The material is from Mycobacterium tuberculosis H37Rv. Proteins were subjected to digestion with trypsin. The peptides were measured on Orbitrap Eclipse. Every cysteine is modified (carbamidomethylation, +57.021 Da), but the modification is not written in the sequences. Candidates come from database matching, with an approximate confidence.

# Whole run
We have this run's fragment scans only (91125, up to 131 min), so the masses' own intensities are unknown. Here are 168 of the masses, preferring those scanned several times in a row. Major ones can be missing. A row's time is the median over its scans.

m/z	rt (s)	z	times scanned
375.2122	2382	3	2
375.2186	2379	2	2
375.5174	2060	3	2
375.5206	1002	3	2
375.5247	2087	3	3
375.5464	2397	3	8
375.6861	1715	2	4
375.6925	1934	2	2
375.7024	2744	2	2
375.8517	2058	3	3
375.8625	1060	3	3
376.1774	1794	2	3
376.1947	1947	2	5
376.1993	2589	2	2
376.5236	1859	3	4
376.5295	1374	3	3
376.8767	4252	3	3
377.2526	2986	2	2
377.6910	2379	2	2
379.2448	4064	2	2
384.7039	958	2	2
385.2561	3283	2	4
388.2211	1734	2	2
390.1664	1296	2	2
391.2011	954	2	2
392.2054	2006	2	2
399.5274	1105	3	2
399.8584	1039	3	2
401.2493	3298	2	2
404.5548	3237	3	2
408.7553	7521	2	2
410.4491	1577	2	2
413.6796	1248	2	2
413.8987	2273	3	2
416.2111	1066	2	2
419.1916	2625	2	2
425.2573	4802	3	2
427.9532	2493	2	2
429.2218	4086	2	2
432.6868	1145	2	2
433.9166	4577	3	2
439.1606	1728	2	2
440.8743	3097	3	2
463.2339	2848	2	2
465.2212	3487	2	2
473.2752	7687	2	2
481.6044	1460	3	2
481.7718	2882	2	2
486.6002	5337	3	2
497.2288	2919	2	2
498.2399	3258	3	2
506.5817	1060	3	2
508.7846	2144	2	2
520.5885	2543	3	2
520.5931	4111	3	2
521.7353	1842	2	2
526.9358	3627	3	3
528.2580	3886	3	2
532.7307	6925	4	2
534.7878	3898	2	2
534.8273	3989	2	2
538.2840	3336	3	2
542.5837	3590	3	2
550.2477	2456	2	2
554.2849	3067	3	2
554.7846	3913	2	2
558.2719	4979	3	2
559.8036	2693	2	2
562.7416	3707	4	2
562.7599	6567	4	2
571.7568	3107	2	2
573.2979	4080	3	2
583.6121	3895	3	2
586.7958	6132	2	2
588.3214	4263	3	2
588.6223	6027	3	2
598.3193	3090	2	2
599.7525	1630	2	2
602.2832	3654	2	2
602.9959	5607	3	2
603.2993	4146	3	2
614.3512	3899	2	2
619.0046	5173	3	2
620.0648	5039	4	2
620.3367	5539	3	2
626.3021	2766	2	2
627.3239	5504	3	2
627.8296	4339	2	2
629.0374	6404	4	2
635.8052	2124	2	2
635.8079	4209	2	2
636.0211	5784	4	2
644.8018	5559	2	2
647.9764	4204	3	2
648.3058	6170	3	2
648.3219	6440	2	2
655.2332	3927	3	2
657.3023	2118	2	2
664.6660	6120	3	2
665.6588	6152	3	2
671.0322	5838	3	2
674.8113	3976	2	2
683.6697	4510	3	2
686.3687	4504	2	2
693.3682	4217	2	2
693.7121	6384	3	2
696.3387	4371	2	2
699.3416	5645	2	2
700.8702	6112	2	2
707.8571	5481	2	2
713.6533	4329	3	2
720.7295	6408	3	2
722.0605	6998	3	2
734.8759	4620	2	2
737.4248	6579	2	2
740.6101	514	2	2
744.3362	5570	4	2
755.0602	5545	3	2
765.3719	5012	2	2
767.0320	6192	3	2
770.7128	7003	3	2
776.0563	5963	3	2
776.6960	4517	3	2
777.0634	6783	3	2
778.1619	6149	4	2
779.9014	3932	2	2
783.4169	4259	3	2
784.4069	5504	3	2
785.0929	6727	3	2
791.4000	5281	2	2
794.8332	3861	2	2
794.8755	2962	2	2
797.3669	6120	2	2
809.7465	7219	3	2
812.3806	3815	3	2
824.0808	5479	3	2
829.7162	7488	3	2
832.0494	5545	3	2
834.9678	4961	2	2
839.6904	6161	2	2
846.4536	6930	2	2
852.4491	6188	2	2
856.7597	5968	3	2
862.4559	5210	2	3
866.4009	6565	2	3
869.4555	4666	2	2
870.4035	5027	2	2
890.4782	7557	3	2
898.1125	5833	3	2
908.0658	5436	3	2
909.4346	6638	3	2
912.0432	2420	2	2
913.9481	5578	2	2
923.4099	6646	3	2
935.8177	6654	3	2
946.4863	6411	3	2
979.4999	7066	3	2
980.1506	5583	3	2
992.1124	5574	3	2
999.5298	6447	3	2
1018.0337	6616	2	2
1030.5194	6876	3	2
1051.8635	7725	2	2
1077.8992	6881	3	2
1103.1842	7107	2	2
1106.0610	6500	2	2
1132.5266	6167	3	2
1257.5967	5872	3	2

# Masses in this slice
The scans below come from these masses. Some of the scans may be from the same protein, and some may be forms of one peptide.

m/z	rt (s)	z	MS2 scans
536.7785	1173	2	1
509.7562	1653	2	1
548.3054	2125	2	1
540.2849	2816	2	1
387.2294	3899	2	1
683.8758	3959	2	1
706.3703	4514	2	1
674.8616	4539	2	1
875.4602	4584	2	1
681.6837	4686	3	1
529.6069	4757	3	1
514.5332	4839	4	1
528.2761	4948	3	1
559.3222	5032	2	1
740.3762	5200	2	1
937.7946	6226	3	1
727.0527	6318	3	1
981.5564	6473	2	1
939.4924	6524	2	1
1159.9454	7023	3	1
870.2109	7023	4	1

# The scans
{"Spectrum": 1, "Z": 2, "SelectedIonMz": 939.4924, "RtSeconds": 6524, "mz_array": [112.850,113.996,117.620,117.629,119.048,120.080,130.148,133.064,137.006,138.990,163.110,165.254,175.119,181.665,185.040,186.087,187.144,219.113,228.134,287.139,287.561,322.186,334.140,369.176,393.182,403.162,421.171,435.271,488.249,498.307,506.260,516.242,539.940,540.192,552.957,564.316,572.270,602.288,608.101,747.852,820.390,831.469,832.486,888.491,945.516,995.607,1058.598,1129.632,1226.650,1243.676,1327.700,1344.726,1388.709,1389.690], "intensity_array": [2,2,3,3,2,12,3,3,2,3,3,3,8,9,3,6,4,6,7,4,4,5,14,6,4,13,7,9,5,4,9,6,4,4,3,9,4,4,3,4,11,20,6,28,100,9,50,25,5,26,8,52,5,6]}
Call: FADSITNALGGPGIELFR
Estimated confidence: 99%
From: ATP-dependent RNA helicase DeaD (deaD, P9WH05)
Interpreted peaks:
945.52 y9
1344.73 y13
1058.60 y10
888.49 y8
1243.68 y12
1129.63 y11
831.47 y7
334.14 b3
403.16 b4-H2O
120.08 immonium F
820.39 b8
435.27 y3
564.32 y4
175.12 y1
1327.70 y13-NH3
421.17 b4
228.13 LGG internal
186.09 NA internal
516.24 b5-H2O
219.11 b2
322.19 y2
1226.65 y12-NH3

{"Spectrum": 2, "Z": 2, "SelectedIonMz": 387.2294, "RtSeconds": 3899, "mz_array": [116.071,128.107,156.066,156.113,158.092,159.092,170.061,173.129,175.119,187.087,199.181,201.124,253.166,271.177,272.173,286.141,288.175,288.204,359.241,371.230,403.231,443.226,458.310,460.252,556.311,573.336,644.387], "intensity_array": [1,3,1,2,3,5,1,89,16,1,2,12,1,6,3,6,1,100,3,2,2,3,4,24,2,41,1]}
Call: SLIGDIR
Estimated confidence: 99%
From: Alanine--tRNA ligase (alaS, P9WFW7)
Interpreted peaks:
288.20 y2
173.13 a2
573.34 y5
460.25 y4
175.12 y1
201.12 b2
271.18 y2-NH3
286.14 IGD internal
158.09 y1-NH3
443.23 y4-NH3
556.31 y5-NH3
403.23 y3
371.23 b4

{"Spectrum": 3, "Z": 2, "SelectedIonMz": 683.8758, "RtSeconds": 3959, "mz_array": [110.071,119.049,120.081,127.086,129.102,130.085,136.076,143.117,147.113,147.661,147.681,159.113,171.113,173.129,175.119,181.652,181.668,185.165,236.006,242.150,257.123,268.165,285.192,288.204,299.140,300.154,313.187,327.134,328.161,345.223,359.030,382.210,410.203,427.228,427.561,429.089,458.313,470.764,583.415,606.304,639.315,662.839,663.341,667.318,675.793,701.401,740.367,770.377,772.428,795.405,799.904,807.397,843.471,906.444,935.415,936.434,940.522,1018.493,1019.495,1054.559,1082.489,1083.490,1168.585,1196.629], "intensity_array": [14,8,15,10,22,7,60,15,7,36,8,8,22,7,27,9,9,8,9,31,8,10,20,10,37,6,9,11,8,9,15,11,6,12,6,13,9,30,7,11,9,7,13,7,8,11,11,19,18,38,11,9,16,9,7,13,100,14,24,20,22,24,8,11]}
Call: AVAANPAAQDLGIR
Estimated confidence: 99%
From: Alanine--tRNA ligase (alaS, P9WFW7)
Interpreted peaks:
940.52 y9
242.15 b3
470.76 y9 2+
175.12 y1
171.11 b2
1054.56 y10
285.19 a4
772.43 y7
843.47 y8
143.12 a2
427.23 b5
701.40 y6
1196.63 y12
288.20 y2
313.19 b4
345.22 y3
458.31 y4
257.12 AAN internal
410.20 b5-NH3

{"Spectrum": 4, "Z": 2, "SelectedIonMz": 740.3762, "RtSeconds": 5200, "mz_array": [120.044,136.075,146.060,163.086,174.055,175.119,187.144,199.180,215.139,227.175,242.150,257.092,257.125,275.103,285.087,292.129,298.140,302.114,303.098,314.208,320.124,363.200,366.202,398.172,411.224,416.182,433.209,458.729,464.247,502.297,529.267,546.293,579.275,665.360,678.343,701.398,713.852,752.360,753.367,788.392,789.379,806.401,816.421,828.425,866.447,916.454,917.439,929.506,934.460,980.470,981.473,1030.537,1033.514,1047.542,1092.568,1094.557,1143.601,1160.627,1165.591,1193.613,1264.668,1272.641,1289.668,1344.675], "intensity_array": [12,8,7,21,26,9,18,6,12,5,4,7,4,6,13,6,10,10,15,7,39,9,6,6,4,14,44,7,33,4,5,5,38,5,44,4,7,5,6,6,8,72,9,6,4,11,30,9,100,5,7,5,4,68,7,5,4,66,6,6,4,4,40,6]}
Call: unknown

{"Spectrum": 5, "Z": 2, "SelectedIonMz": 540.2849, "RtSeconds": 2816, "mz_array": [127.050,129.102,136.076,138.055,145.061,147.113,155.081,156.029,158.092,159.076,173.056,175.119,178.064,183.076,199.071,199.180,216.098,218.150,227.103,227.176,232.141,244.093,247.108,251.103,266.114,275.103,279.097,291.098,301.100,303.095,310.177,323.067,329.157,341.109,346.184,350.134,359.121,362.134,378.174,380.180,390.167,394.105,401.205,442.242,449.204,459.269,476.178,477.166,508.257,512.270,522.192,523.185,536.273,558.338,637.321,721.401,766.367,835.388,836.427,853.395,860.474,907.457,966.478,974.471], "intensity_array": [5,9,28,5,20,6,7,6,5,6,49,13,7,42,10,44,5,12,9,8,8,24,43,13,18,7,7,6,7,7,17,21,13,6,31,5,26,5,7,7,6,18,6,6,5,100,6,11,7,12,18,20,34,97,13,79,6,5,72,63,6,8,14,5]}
Call: ILSETPEYK
Estimated confidence: 99%
From: ATP-dependent RNA helicase DeaD (deaD, P9WH05)
Interpreted peaks:
853.40 y7
199.18 a2
536.27 y4
136.08 immonium Y
310.18 y2
966.48 y8
637.32 y5
129.10 y1-H2O
227.18 b2
390.17 PEY internal
766.37 y6
147.11 y1
835.39 y7-H2O
Probably mixed in: DGADYVINGR (2+, m/z 540.26): b2 173.06, y1 175.12, y2 232.14, b3 244.09, y3 346.18, b4 359.12, y4 459.27, y5 558.34, y6 721.40, y7 836.43

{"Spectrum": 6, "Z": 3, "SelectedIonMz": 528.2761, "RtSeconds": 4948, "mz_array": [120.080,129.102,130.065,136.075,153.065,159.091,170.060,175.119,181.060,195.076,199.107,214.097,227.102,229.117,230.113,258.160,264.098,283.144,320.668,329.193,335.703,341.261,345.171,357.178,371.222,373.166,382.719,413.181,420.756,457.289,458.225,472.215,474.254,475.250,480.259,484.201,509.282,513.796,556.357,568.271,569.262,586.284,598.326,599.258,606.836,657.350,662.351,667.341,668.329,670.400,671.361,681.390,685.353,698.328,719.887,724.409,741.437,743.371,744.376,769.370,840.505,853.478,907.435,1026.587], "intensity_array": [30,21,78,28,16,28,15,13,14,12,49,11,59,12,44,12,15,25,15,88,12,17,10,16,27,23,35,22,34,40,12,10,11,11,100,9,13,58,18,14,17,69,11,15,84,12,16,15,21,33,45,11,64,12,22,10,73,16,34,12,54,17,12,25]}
Call: GSPEWWVANVKPGR
Estimated confidence: 99%
From: Large ribosomal subunit protein uL16 (rplP, P9WHD5)
Interpreted peaks:
480.26 y12 3+
329.19 y3
606.84 y10 2+
741.44 y7
513.80 y9 2+
840.51 y8
671.36 y11 2+
457.29 y4
420.76 y8 2+
670.40 y6
159.09 immonium W
371.22 y7 2+
1026.59 y9
413.18 PEW internal
719.89 y12 2+
556.36 y5
662.35 y11-H2O 2+
599.26 PEWW internal
667.34 b12-H2O 2+
175.12 y1
698.33 PEWWV internal
335.70 y6 2+
769.37 PEWWVA internal
598.33 y10-NH3 2+
724.41 y7-NH3

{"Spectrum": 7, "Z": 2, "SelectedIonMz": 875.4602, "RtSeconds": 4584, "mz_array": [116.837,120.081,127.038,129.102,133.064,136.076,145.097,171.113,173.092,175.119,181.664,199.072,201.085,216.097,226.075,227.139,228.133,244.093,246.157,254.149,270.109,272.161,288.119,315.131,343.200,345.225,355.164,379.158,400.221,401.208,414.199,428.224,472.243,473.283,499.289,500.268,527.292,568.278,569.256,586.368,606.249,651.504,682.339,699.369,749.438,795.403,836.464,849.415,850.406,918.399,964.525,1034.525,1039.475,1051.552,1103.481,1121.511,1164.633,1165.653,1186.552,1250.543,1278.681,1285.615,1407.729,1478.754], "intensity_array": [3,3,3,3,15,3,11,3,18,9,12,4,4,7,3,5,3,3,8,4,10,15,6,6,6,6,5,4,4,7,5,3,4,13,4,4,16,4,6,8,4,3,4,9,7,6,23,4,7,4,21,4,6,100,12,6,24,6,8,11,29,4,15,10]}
Call: TAVAENISQSYIQVAR
Estimated confidence: 99%
From: ATP-dependent RNA helicase DeaD (deaD, P9WH05)
Interpreted peaks:
1051.55 y9
1278.68 y11
1164.63 y10
836.46 y7
964.53 y8
173.09 b2
272.16 b3
1407.73 y12
473.28 y4
145.10 a2
1478.75 y13
699.37 b7
175.12 y1
586.37 y5
246.16 y2
749.44 y6
216.10 SQ internal
315.13 AEN internal
569.26 b6-NH3
343.20 b4
345.23 y3
414.20 VAEN internal
1034.53 y9-NH3
472.24 b5
568.28 b6-H2O
254.15 b3-H2O
201.09 AE internal
682.34 b7-NH3
244.09 EN internal
228.13 NI internal
171.11 AV internal
136.08 immonium Y

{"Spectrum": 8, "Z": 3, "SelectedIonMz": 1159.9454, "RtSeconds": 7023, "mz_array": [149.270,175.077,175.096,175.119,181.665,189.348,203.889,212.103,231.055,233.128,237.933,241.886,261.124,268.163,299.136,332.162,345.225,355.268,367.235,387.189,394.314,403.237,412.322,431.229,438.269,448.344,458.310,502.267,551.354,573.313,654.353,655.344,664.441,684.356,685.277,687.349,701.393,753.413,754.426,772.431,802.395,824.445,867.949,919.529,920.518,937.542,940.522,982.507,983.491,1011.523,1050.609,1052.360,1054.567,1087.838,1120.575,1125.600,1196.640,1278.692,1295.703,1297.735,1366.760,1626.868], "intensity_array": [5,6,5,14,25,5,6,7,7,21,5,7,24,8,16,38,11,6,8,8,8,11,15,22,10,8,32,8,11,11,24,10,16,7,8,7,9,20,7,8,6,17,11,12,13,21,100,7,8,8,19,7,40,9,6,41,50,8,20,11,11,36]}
Compared with scan 3, this peptide measures about 2111.08 Da heavier. Shared peaks include that scan's y1, y3, y4, y6, y7, y9, y10 and y12.
Call: LGSEPAVVALIAEGESQTVPYAVAANPAAQDLGIR
Estimated confidence: 99%
From: Alanine--tRNA ligase (alaS, P9WFW7)
Interpreted peaks:
940.52 y9
1196.64 y12
1125.60 y11
1054.57 y10
332.16 PYA internal
1626.87 y16
458.31 y4
261.12 PY internal
654.35 b7
431.23 VPYA internal
937.54 b10
233.13 PY-CO internal
1295.70 y13
753.41 b8
1050.61 b11
824.45 b9
175.12 y1
919.53 b10-H2O
551.35 PAVVAL internal
1366.76 y14
345.23 y3
438.27 PAVVA internal
701.39 y6
367.24 PAVV internal
502.27 PYAVA internal
1278.69 y13-NH3
387.19 b4
772.43 y7
754.43 y7-H2O
684.36 y6-NH3
212.10 NP internal

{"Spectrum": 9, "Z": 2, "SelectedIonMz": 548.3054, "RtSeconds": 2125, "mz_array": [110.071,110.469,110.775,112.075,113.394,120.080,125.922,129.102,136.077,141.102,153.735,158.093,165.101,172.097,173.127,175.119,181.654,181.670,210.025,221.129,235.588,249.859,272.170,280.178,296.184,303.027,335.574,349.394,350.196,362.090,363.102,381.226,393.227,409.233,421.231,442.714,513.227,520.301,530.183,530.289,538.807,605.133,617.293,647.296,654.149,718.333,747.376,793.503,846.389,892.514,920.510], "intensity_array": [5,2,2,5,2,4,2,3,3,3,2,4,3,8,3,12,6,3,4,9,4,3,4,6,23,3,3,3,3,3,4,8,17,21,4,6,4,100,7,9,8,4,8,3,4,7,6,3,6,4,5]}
Call: unassigned

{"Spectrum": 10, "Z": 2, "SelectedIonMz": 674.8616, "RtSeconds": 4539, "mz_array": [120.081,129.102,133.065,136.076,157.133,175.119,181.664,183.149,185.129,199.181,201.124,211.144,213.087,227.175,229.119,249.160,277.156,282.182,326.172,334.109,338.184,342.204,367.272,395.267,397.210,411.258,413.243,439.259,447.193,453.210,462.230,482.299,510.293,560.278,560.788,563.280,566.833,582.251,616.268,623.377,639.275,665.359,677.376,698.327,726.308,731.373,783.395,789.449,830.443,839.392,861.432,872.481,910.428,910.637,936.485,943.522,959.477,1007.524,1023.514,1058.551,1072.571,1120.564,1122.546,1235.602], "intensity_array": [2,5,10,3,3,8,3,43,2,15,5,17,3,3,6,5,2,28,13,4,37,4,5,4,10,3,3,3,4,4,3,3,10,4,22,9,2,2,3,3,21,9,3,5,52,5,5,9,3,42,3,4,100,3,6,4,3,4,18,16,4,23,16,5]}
Call: IIDAM[+15.9949]ILTTGER
Estimated confidence: 90%
From: Probable transcriptional regulatory protein (Rv1167c, O50423)
Interpreted peaks:
1122.55 y10
1058.55 y10-CH4SO
199.18 a2
789.45 y7
563.28 y5
175.12 y1
936.49 y8
872.48 y8-CH4SO
1007.52 y9
342.20 b3
943.52 y9-CH4SO
560.28 b5
227.18 b2
413.24 b4
462.23 y4
Probably mixed in: IDPIALSGEDYR (2+, m/z 674.84): b2 229.12, b3 326.17, y2 338.18, b4 439.26, y3 453.21, b5 510.29, y4 582.25, b6 623.38, y5 639.28, y6 726.31, y7 839.39, y8 910.43, y9 1023.51, y10 1120.56, y11 1235.60

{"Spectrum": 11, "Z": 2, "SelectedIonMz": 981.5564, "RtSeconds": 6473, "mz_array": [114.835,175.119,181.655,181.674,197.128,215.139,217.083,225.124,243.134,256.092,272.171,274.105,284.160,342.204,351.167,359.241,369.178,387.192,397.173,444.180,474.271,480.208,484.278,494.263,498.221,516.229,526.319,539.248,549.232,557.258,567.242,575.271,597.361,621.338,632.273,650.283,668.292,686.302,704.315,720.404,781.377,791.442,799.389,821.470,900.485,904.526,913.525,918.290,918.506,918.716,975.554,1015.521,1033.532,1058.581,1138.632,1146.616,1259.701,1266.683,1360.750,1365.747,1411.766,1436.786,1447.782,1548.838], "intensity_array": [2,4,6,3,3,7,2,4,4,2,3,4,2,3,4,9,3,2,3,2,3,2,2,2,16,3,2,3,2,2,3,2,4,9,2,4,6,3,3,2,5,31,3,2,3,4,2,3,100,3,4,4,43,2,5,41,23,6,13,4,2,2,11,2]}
Call: ELVLAAVQYALPPVPEPR
Estimated confidence: 98%
From: Probable transcriptional regulatory protein (Rv1167c, O50423)
Interpreted peaks:
791.44 y7
215.14 a2
1266.68 y11
1138.63 y10
975.55 y9
904.53 y8
175.12 y1
597.36 b6
1365.75 y12
243.13 b2
225.12 b2-H2O
342.20 b3
272.17 y2
1436.79 y13
1058.58 b10
526.32 b5
Probably mixed in: ELGDTSTLLDPTVFDAIR (2+, m/z 982.00): y3 359.24, y4 474.27, b5 516.23, y5 621.34, y6 720.40, y8 918.51, y9 1033.53, y10 1146.62, y11 1259.70, y12 1360.75, y13 1447.78

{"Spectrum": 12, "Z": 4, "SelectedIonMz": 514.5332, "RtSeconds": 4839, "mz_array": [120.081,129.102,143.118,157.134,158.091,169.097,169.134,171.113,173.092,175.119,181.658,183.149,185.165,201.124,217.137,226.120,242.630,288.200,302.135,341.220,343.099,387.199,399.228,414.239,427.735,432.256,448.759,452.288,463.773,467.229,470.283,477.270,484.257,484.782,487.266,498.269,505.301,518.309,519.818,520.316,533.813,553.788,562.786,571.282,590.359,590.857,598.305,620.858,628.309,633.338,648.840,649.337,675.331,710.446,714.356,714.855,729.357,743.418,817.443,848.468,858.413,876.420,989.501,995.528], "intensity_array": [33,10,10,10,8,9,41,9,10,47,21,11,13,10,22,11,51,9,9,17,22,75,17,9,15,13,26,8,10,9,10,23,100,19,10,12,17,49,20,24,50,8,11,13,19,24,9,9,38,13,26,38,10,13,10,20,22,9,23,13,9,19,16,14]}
Call: IGPALIHQHVLFTGSPPDR
Estimated confidence: 99%
From: Probable transcriptional regulatory protein (Rv1167c, O50423)
Interpreted peaks:
484.26 y4
387.20 y3
242.63 y4 2+
533.81 b10 2+
175.12 y1
628.31 y6
120.08 immonium F
590.86 b11 2+ isotope
729.36 y7
590.36 b11 2+
876.42 y8
989.50 y9
571.28 y5
226.12 GPA internal
143.12 a2
858.41 y8-H2O
171.11 b2
169.10 PA internal
467.23 y4-NH3
452.29 b5
158.09 y1-NH3

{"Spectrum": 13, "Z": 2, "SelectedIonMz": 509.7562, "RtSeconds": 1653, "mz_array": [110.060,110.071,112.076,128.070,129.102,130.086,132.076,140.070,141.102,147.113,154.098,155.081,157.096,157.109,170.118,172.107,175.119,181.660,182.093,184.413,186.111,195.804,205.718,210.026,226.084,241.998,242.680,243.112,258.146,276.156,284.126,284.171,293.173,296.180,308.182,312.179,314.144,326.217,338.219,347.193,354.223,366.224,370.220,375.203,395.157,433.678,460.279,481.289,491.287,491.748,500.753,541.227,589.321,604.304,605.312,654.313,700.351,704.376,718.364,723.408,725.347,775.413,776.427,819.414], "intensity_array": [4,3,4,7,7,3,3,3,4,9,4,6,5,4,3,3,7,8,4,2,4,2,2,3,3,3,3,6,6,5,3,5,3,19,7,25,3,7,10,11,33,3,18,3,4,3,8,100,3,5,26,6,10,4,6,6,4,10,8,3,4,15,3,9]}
Call: QATEEIAEK
Estimated confidence: 99%
From: ATP-dependent RNA helicase DeaD (deaD, P9WH05)
Interpreted peaks:
500.75 precursor-H2O 2+
347.19 y3
589.32 y5
147.11 y1
819.41 y7
718.36 y6
460.28 y4
129.10 y1-H2O
258.15 y2-H2O
541.23 b5-H2O
654.31 b6-H2O
276.16 y2
700.35 y6-H2O
725.35 b7-H2O
182.09 b2-H2O
130.09 y1-NH3
284.13 b3-NH3
172.11 a2

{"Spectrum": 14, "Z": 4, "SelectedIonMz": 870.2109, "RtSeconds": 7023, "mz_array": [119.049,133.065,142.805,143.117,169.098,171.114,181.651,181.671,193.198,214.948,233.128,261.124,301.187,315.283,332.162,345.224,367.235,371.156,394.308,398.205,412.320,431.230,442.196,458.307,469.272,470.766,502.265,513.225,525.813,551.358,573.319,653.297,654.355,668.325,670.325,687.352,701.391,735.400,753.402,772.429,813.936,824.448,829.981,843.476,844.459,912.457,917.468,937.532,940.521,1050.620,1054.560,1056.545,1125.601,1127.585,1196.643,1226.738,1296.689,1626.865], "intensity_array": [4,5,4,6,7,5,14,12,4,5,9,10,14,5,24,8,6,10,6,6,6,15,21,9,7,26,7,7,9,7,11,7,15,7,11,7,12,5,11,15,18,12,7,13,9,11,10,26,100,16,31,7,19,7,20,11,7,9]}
The same neutral mass as scan 8, in a different charge state and at about the same time. Shared peaks include scan 8's y4, y6, y7, y9, y10, y11, y12 and y16.
Call: LGSEPAVVALIAEGESQTVPYAVAANPAAQDLGIR
Estimated confidence: 90%
From: Alanine--tRNA ligase (alaS, P9WFW7)
Interpreted peaks:
940.52 y9
1054.56 y10
937.53 b10
470.77 y9 2+
332.16 PYA internal
1196.64 y12
1125.60 y11
813.94 y16 2+
1050.62 b11
772.43 y7
431.23 VPYA internal
654.36 b7
843.48 y8
701.39 y6
824.45 b9
753.40 b8
371.16 GSEP internal
261.12 PY internal
233.13 PY-CO internal
458.31 y4
1626.87 y16
345.22 y3
502.27 PYAVA internal
169.10 PA internal
551.36 PAVVAL internal
367.24 PAVV internal
143.12 a2
735.40 b8-H2O
171.11 b2

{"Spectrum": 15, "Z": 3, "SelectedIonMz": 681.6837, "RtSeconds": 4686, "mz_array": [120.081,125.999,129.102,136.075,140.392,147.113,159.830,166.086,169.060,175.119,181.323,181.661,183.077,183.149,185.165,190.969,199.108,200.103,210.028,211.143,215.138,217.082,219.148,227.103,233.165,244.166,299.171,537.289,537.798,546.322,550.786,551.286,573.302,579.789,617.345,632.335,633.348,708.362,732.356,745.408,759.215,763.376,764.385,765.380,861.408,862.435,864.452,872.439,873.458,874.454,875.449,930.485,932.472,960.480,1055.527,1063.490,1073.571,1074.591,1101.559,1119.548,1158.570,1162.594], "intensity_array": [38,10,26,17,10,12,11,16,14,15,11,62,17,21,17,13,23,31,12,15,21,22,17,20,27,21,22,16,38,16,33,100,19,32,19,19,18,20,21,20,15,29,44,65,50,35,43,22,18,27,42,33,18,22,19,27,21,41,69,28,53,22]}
Call: QTLTEAQLPTVEDVNTQR
Estimated confidence: 90%
From: ATP-dependent RNA helicase DeaD (deaD, P9WH05)
Interpreted peaks:
1158.57 y10
861.41 y7
579.79 y10 2+
960.48 y8
732.36 y6
617.35 y5
175.12 y1

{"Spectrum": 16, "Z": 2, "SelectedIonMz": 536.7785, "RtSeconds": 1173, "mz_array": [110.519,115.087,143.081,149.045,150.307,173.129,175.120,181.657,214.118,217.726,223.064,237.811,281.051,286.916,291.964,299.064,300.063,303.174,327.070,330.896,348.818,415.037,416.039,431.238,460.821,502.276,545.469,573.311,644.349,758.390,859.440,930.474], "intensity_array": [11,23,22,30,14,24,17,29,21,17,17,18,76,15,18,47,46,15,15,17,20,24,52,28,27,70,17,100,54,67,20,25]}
Call: AAATNAAAGAQR
Estimated confidence: 99%
From: Alanine--tRNA ligase (alaS, P9WFW7)
Interpreted peaks:
573.31 y6
502.28 y5
758.39 y8
644.35 y7
431.24 y4
930.47 y10
115.09 a2
143.08 b2
214.12 b3
859.44 y9
175.12 y1
303.17 y2

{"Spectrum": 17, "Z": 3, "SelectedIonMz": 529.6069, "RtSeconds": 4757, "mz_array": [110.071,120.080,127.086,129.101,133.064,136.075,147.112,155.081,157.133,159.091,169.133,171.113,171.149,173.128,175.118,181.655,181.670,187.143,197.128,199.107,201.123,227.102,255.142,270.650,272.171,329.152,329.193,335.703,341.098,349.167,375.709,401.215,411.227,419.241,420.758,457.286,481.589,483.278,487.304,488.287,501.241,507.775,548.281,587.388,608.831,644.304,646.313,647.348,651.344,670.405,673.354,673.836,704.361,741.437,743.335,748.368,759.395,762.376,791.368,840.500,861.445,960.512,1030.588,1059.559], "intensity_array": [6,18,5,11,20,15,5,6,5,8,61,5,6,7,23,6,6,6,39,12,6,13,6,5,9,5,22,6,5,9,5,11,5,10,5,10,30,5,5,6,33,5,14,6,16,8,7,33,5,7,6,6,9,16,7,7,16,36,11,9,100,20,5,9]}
Relative to scan 6, the neutral mass is about 3.99 Da heavier. Shared peaks include scan 6's y1, y3, y4, y6, y6 2+, y7, y8 and y8 2+. Shifted by that mass, divided by the ion's charge: scan 6's y9 to 1030.59, y10 2+ to 608.83, y11 2+ to 673.35, y12 3+ to 481.59.
Call: GSPEWW[+3.9949]VANVKPGR
Estimated confidence: 70%
Also possible: GSPEW[+3.9949]WVANVKPGR, 20%
The peaks do not settle the modification site.
From: Large ribosomal subunit protein uL16 (rplP, P9WHD5)
Interpreted peaks for the leading candidate:
481.59 y12 3+
175.12 y1
329.19 y3
608.83 y10 2+
741.44 y7
457.29 y4
840.50 y8
159.09 immonium W
670.41 y6
673.35 y11 2+
335.70 y6 2+
1030.59 y9
420.76 y8 2+

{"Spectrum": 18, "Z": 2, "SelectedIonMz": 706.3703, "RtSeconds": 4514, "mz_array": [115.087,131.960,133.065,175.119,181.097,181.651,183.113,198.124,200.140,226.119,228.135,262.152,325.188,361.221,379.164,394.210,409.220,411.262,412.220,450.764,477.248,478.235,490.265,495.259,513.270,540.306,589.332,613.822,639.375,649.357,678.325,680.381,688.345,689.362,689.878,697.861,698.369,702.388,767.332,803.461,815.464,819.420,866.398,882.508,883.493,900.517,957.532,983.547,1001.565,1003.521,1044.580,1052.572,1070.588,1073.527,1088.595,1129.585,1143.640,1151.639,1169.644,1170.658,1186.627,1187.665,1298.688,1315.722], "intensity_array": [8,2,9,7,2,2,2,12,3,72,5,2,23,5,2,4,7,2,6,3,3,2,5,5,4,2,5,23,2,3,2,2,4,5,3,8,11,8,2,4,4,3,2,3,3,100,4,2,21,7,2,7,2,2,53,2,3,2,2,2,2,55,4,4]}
Call: RVEAYVGLDSFR
Estimated confidence: 60%
From: Alanine--tRNA ligase (alaS, P9WFW7), if the peptide is right
Interpreted peaks:
698.37 precursor-NH3 2+ isotope
697.86 precursor-NH3 2+
409.22 y3
1003.52 b9
175.12 y1
1073.53 b10-NH3

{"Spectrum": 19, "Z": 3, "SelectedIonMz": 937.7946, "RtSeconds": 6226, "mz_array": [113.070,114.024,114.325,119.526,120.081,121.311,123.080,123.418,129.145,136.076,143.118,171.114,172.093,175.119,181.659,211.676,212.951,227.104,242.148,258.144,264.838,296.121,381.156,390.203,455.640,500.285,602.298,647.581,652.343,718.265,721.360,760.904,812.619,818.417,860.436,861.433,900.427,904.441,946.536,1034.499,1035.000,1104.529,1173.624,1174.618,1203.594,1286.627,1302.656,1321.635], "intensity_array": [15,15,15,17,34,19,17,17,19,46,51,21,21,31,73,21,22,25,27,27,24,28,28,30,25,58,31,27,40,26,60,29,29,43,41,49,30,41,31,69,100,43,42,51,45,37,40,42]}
Call: GIASGGTTVNFGDYGIQALEHAYVTNR
Estimated confidence: 90%
From: Large ribosomal subunit protein uL16 (rplP, P9WHD5)
Interpreted peaks:
1035.00 y18 2+ isotope
1034.50 y18 2+
1174.62 y10 isotope
143.12 a2
136.08 immonium Y
1173.62 y10
860.44 y7
652.34 y5
120.08 immonium F
175.12 y1
390.20 y3
242.15 b3
171.11 b2

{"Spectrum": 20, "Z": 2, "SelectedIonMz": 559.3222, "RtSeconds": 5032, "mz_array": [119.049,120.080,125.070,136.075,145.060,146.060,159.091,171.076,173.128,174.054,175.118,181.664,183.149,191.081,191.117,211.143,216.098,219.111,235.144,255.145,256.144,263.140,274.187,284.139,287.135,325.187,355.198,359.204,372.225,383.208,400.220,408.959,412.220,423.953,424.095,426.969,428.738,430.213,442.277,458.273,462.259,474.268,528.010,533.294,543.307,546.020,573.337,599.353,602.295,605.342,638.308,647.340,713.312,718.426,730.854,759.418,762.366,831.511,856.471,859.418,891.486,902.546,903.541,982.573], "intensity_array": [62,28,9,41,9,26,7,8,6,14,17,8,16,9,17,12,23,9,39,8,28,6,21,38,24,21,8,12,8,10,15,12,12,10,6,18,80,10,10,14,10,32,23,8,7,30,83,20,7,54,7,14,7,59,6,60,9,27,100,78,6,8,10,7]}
Call: SGAALIFVSPR
Estimated confidence: 99%
From: ATP-dependent RNA helicase DeaD (deaD, P9WH05)
Interpreted peaks:
718.43 y6
605.34 y5
120.08 immonium F
831.51 y7
287.14 b4
216.10 b3
175.12 y1
400.22 b5
458.27 y4
359.20 y3
145.06 b2
255.15 y2-NH3
902.55 y8
372.23 a5
Probably mixed in: VYPWVAEVR (2+, m/z 559.80): b2 263.14, y2 274.19, y4 474.27, y5 573.34, y6 759.42, y7 856.47

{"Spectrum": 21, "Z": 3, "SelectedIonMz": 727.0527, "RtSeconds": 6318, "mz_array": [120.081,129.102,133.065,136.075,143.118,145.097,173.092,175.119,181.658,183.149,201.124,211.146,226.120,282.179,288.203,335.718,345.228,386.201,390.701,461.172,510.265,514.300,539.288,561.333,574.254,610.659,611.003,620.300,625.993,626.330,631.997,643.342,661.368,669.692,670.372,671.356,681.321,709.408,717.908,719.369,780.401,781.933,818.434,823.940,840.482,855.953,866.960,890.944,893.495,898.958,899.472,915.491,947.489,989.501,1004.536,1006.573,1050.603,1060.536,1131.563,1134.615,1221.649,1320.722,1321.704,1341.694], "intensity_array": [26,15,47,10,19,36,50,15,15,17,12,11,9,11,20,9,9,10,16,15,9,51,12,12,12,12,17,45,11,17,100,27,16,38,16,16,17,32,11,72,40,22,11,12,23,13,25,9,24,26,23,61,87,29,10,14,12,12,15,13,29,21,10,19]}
Call: TALPSM[+15.9949]EIVSQLLHEPELR
Estimated confidence: 99%
From: Probable transcriptional regulatory protein (Rv1167c, O50423)
Interpreted peaks:
632.00 y16 3+
947.49 y16 2+
915.49 y16-CH4SO 2+
514.30 y4
173.09 b2
780.40 y6
669.69 y17 3+
145.10 a2
1221.65 y10
643.34 y5
898.96 y15 2+
866.96 y15-CH4SO 2+
893.50 y7
781.93 y13 2+
1320.72 y11
288.20 y2
390.70 y6 2+
175.12 y1
461.17 PSM[+15.9949]E internal
1006.57 y8
1134.62 y9
574.25 PSM[+15.9949]EI internal
282.18 ALP internal
Probably mixed in: AVSALDLGLPLAAGNVVSAEGTR (3+, m/z 727.73): y6 620.30, y7 719.37, y8 818.43, b9 840.48, y10 989.50, y11 1060.54

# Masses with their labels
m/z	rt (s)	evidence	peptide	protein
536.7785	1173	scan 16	AAATNAAAGAQR	alaS
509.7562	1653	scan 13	QATEEIAEK	deaD
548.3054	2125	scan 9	unlabelled	-
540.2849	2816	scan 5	ILSETPEYK	deaD
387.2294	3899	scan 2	SLIGDIR	alaS
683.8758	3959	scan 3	AVAANPAAQDLGIR	alaS
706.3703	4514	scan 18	RVEAYVGLDSFR (uncertain)	alaS, if the peptide is right
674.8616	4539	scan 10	IIDAM[+15.9949]ILTTGER	Probable transcriptional regulatory protein (O50423)
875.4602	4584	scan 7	TAVAENISQSYIQVAR	deaD
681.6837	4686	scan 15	QTLTEAQLPTVEDVNTQR	deaD
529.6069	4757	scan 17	GSPEWW[+3.9949]VANVKPGR (site uncertain)	rplP
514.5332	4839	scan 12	IGPALIHQHVLFTGSPPDR	Probable transcriptional regulatory protein (O50423)
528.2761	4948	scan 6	GSPEWWVANVKPGR	rplP
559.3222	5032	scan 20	SGAALIFVSPR	deaD
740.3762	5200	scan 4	unlabelled	-
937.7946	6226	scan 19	GIASGGTTVNFGDYGIQALEHAYVTNR	rplP
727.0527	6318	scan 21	TALPSM[+15.9949]EIVSQLLHEPELR	Probable transcriptional regulatory protein (O50423)
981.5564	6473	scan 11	ELVLAAVQYALPPVPEPR	Probable transcriptional regulatory protein (O50423)
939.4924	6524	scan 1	FADSITNALGGPGIELFR	deaD
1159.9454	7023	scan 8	LGSEPAVVALIAEGESQTVPYAVAANPAAQDLGIR	alaS
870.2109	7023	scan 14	LGSEPAVVALIAEGESQTVPYAVAANPAAQDLGIR	alaS

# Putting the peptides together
- Scans 1, 5, 7, 13, 15 and 20: 6 peptides of ATP-dependent RNA helicase DeaD (deaD, P9WH05). These scans cover residues 180-188, 221-236, 261-269, 347-357, 371-388 and 392-409 of its 563 residues.
- Scans 2, 3, 8, 14 and 16: 4 peptides of Alanine--tRNA ligase (alaS, P9WFW7). These scans cover residues 777-788, 810-816 and 819-853 of its 904 residues. Scan 18 may belong here too.
- Scans 6, 17 and 19: 2 peptides of Large ribosomal subunit protein uL16 (rplP, P9WHD5). These scans cover residues 19-45 and 88-101 of its 138 residues.
- Scans 10, 11, 12 and 21: 4 peptides of Probable transcriptional regulatory protein (Rv1167c, O50423). These scans cover residues 64-81, 105-123, 163-181 and 187-198 of its 201 residues.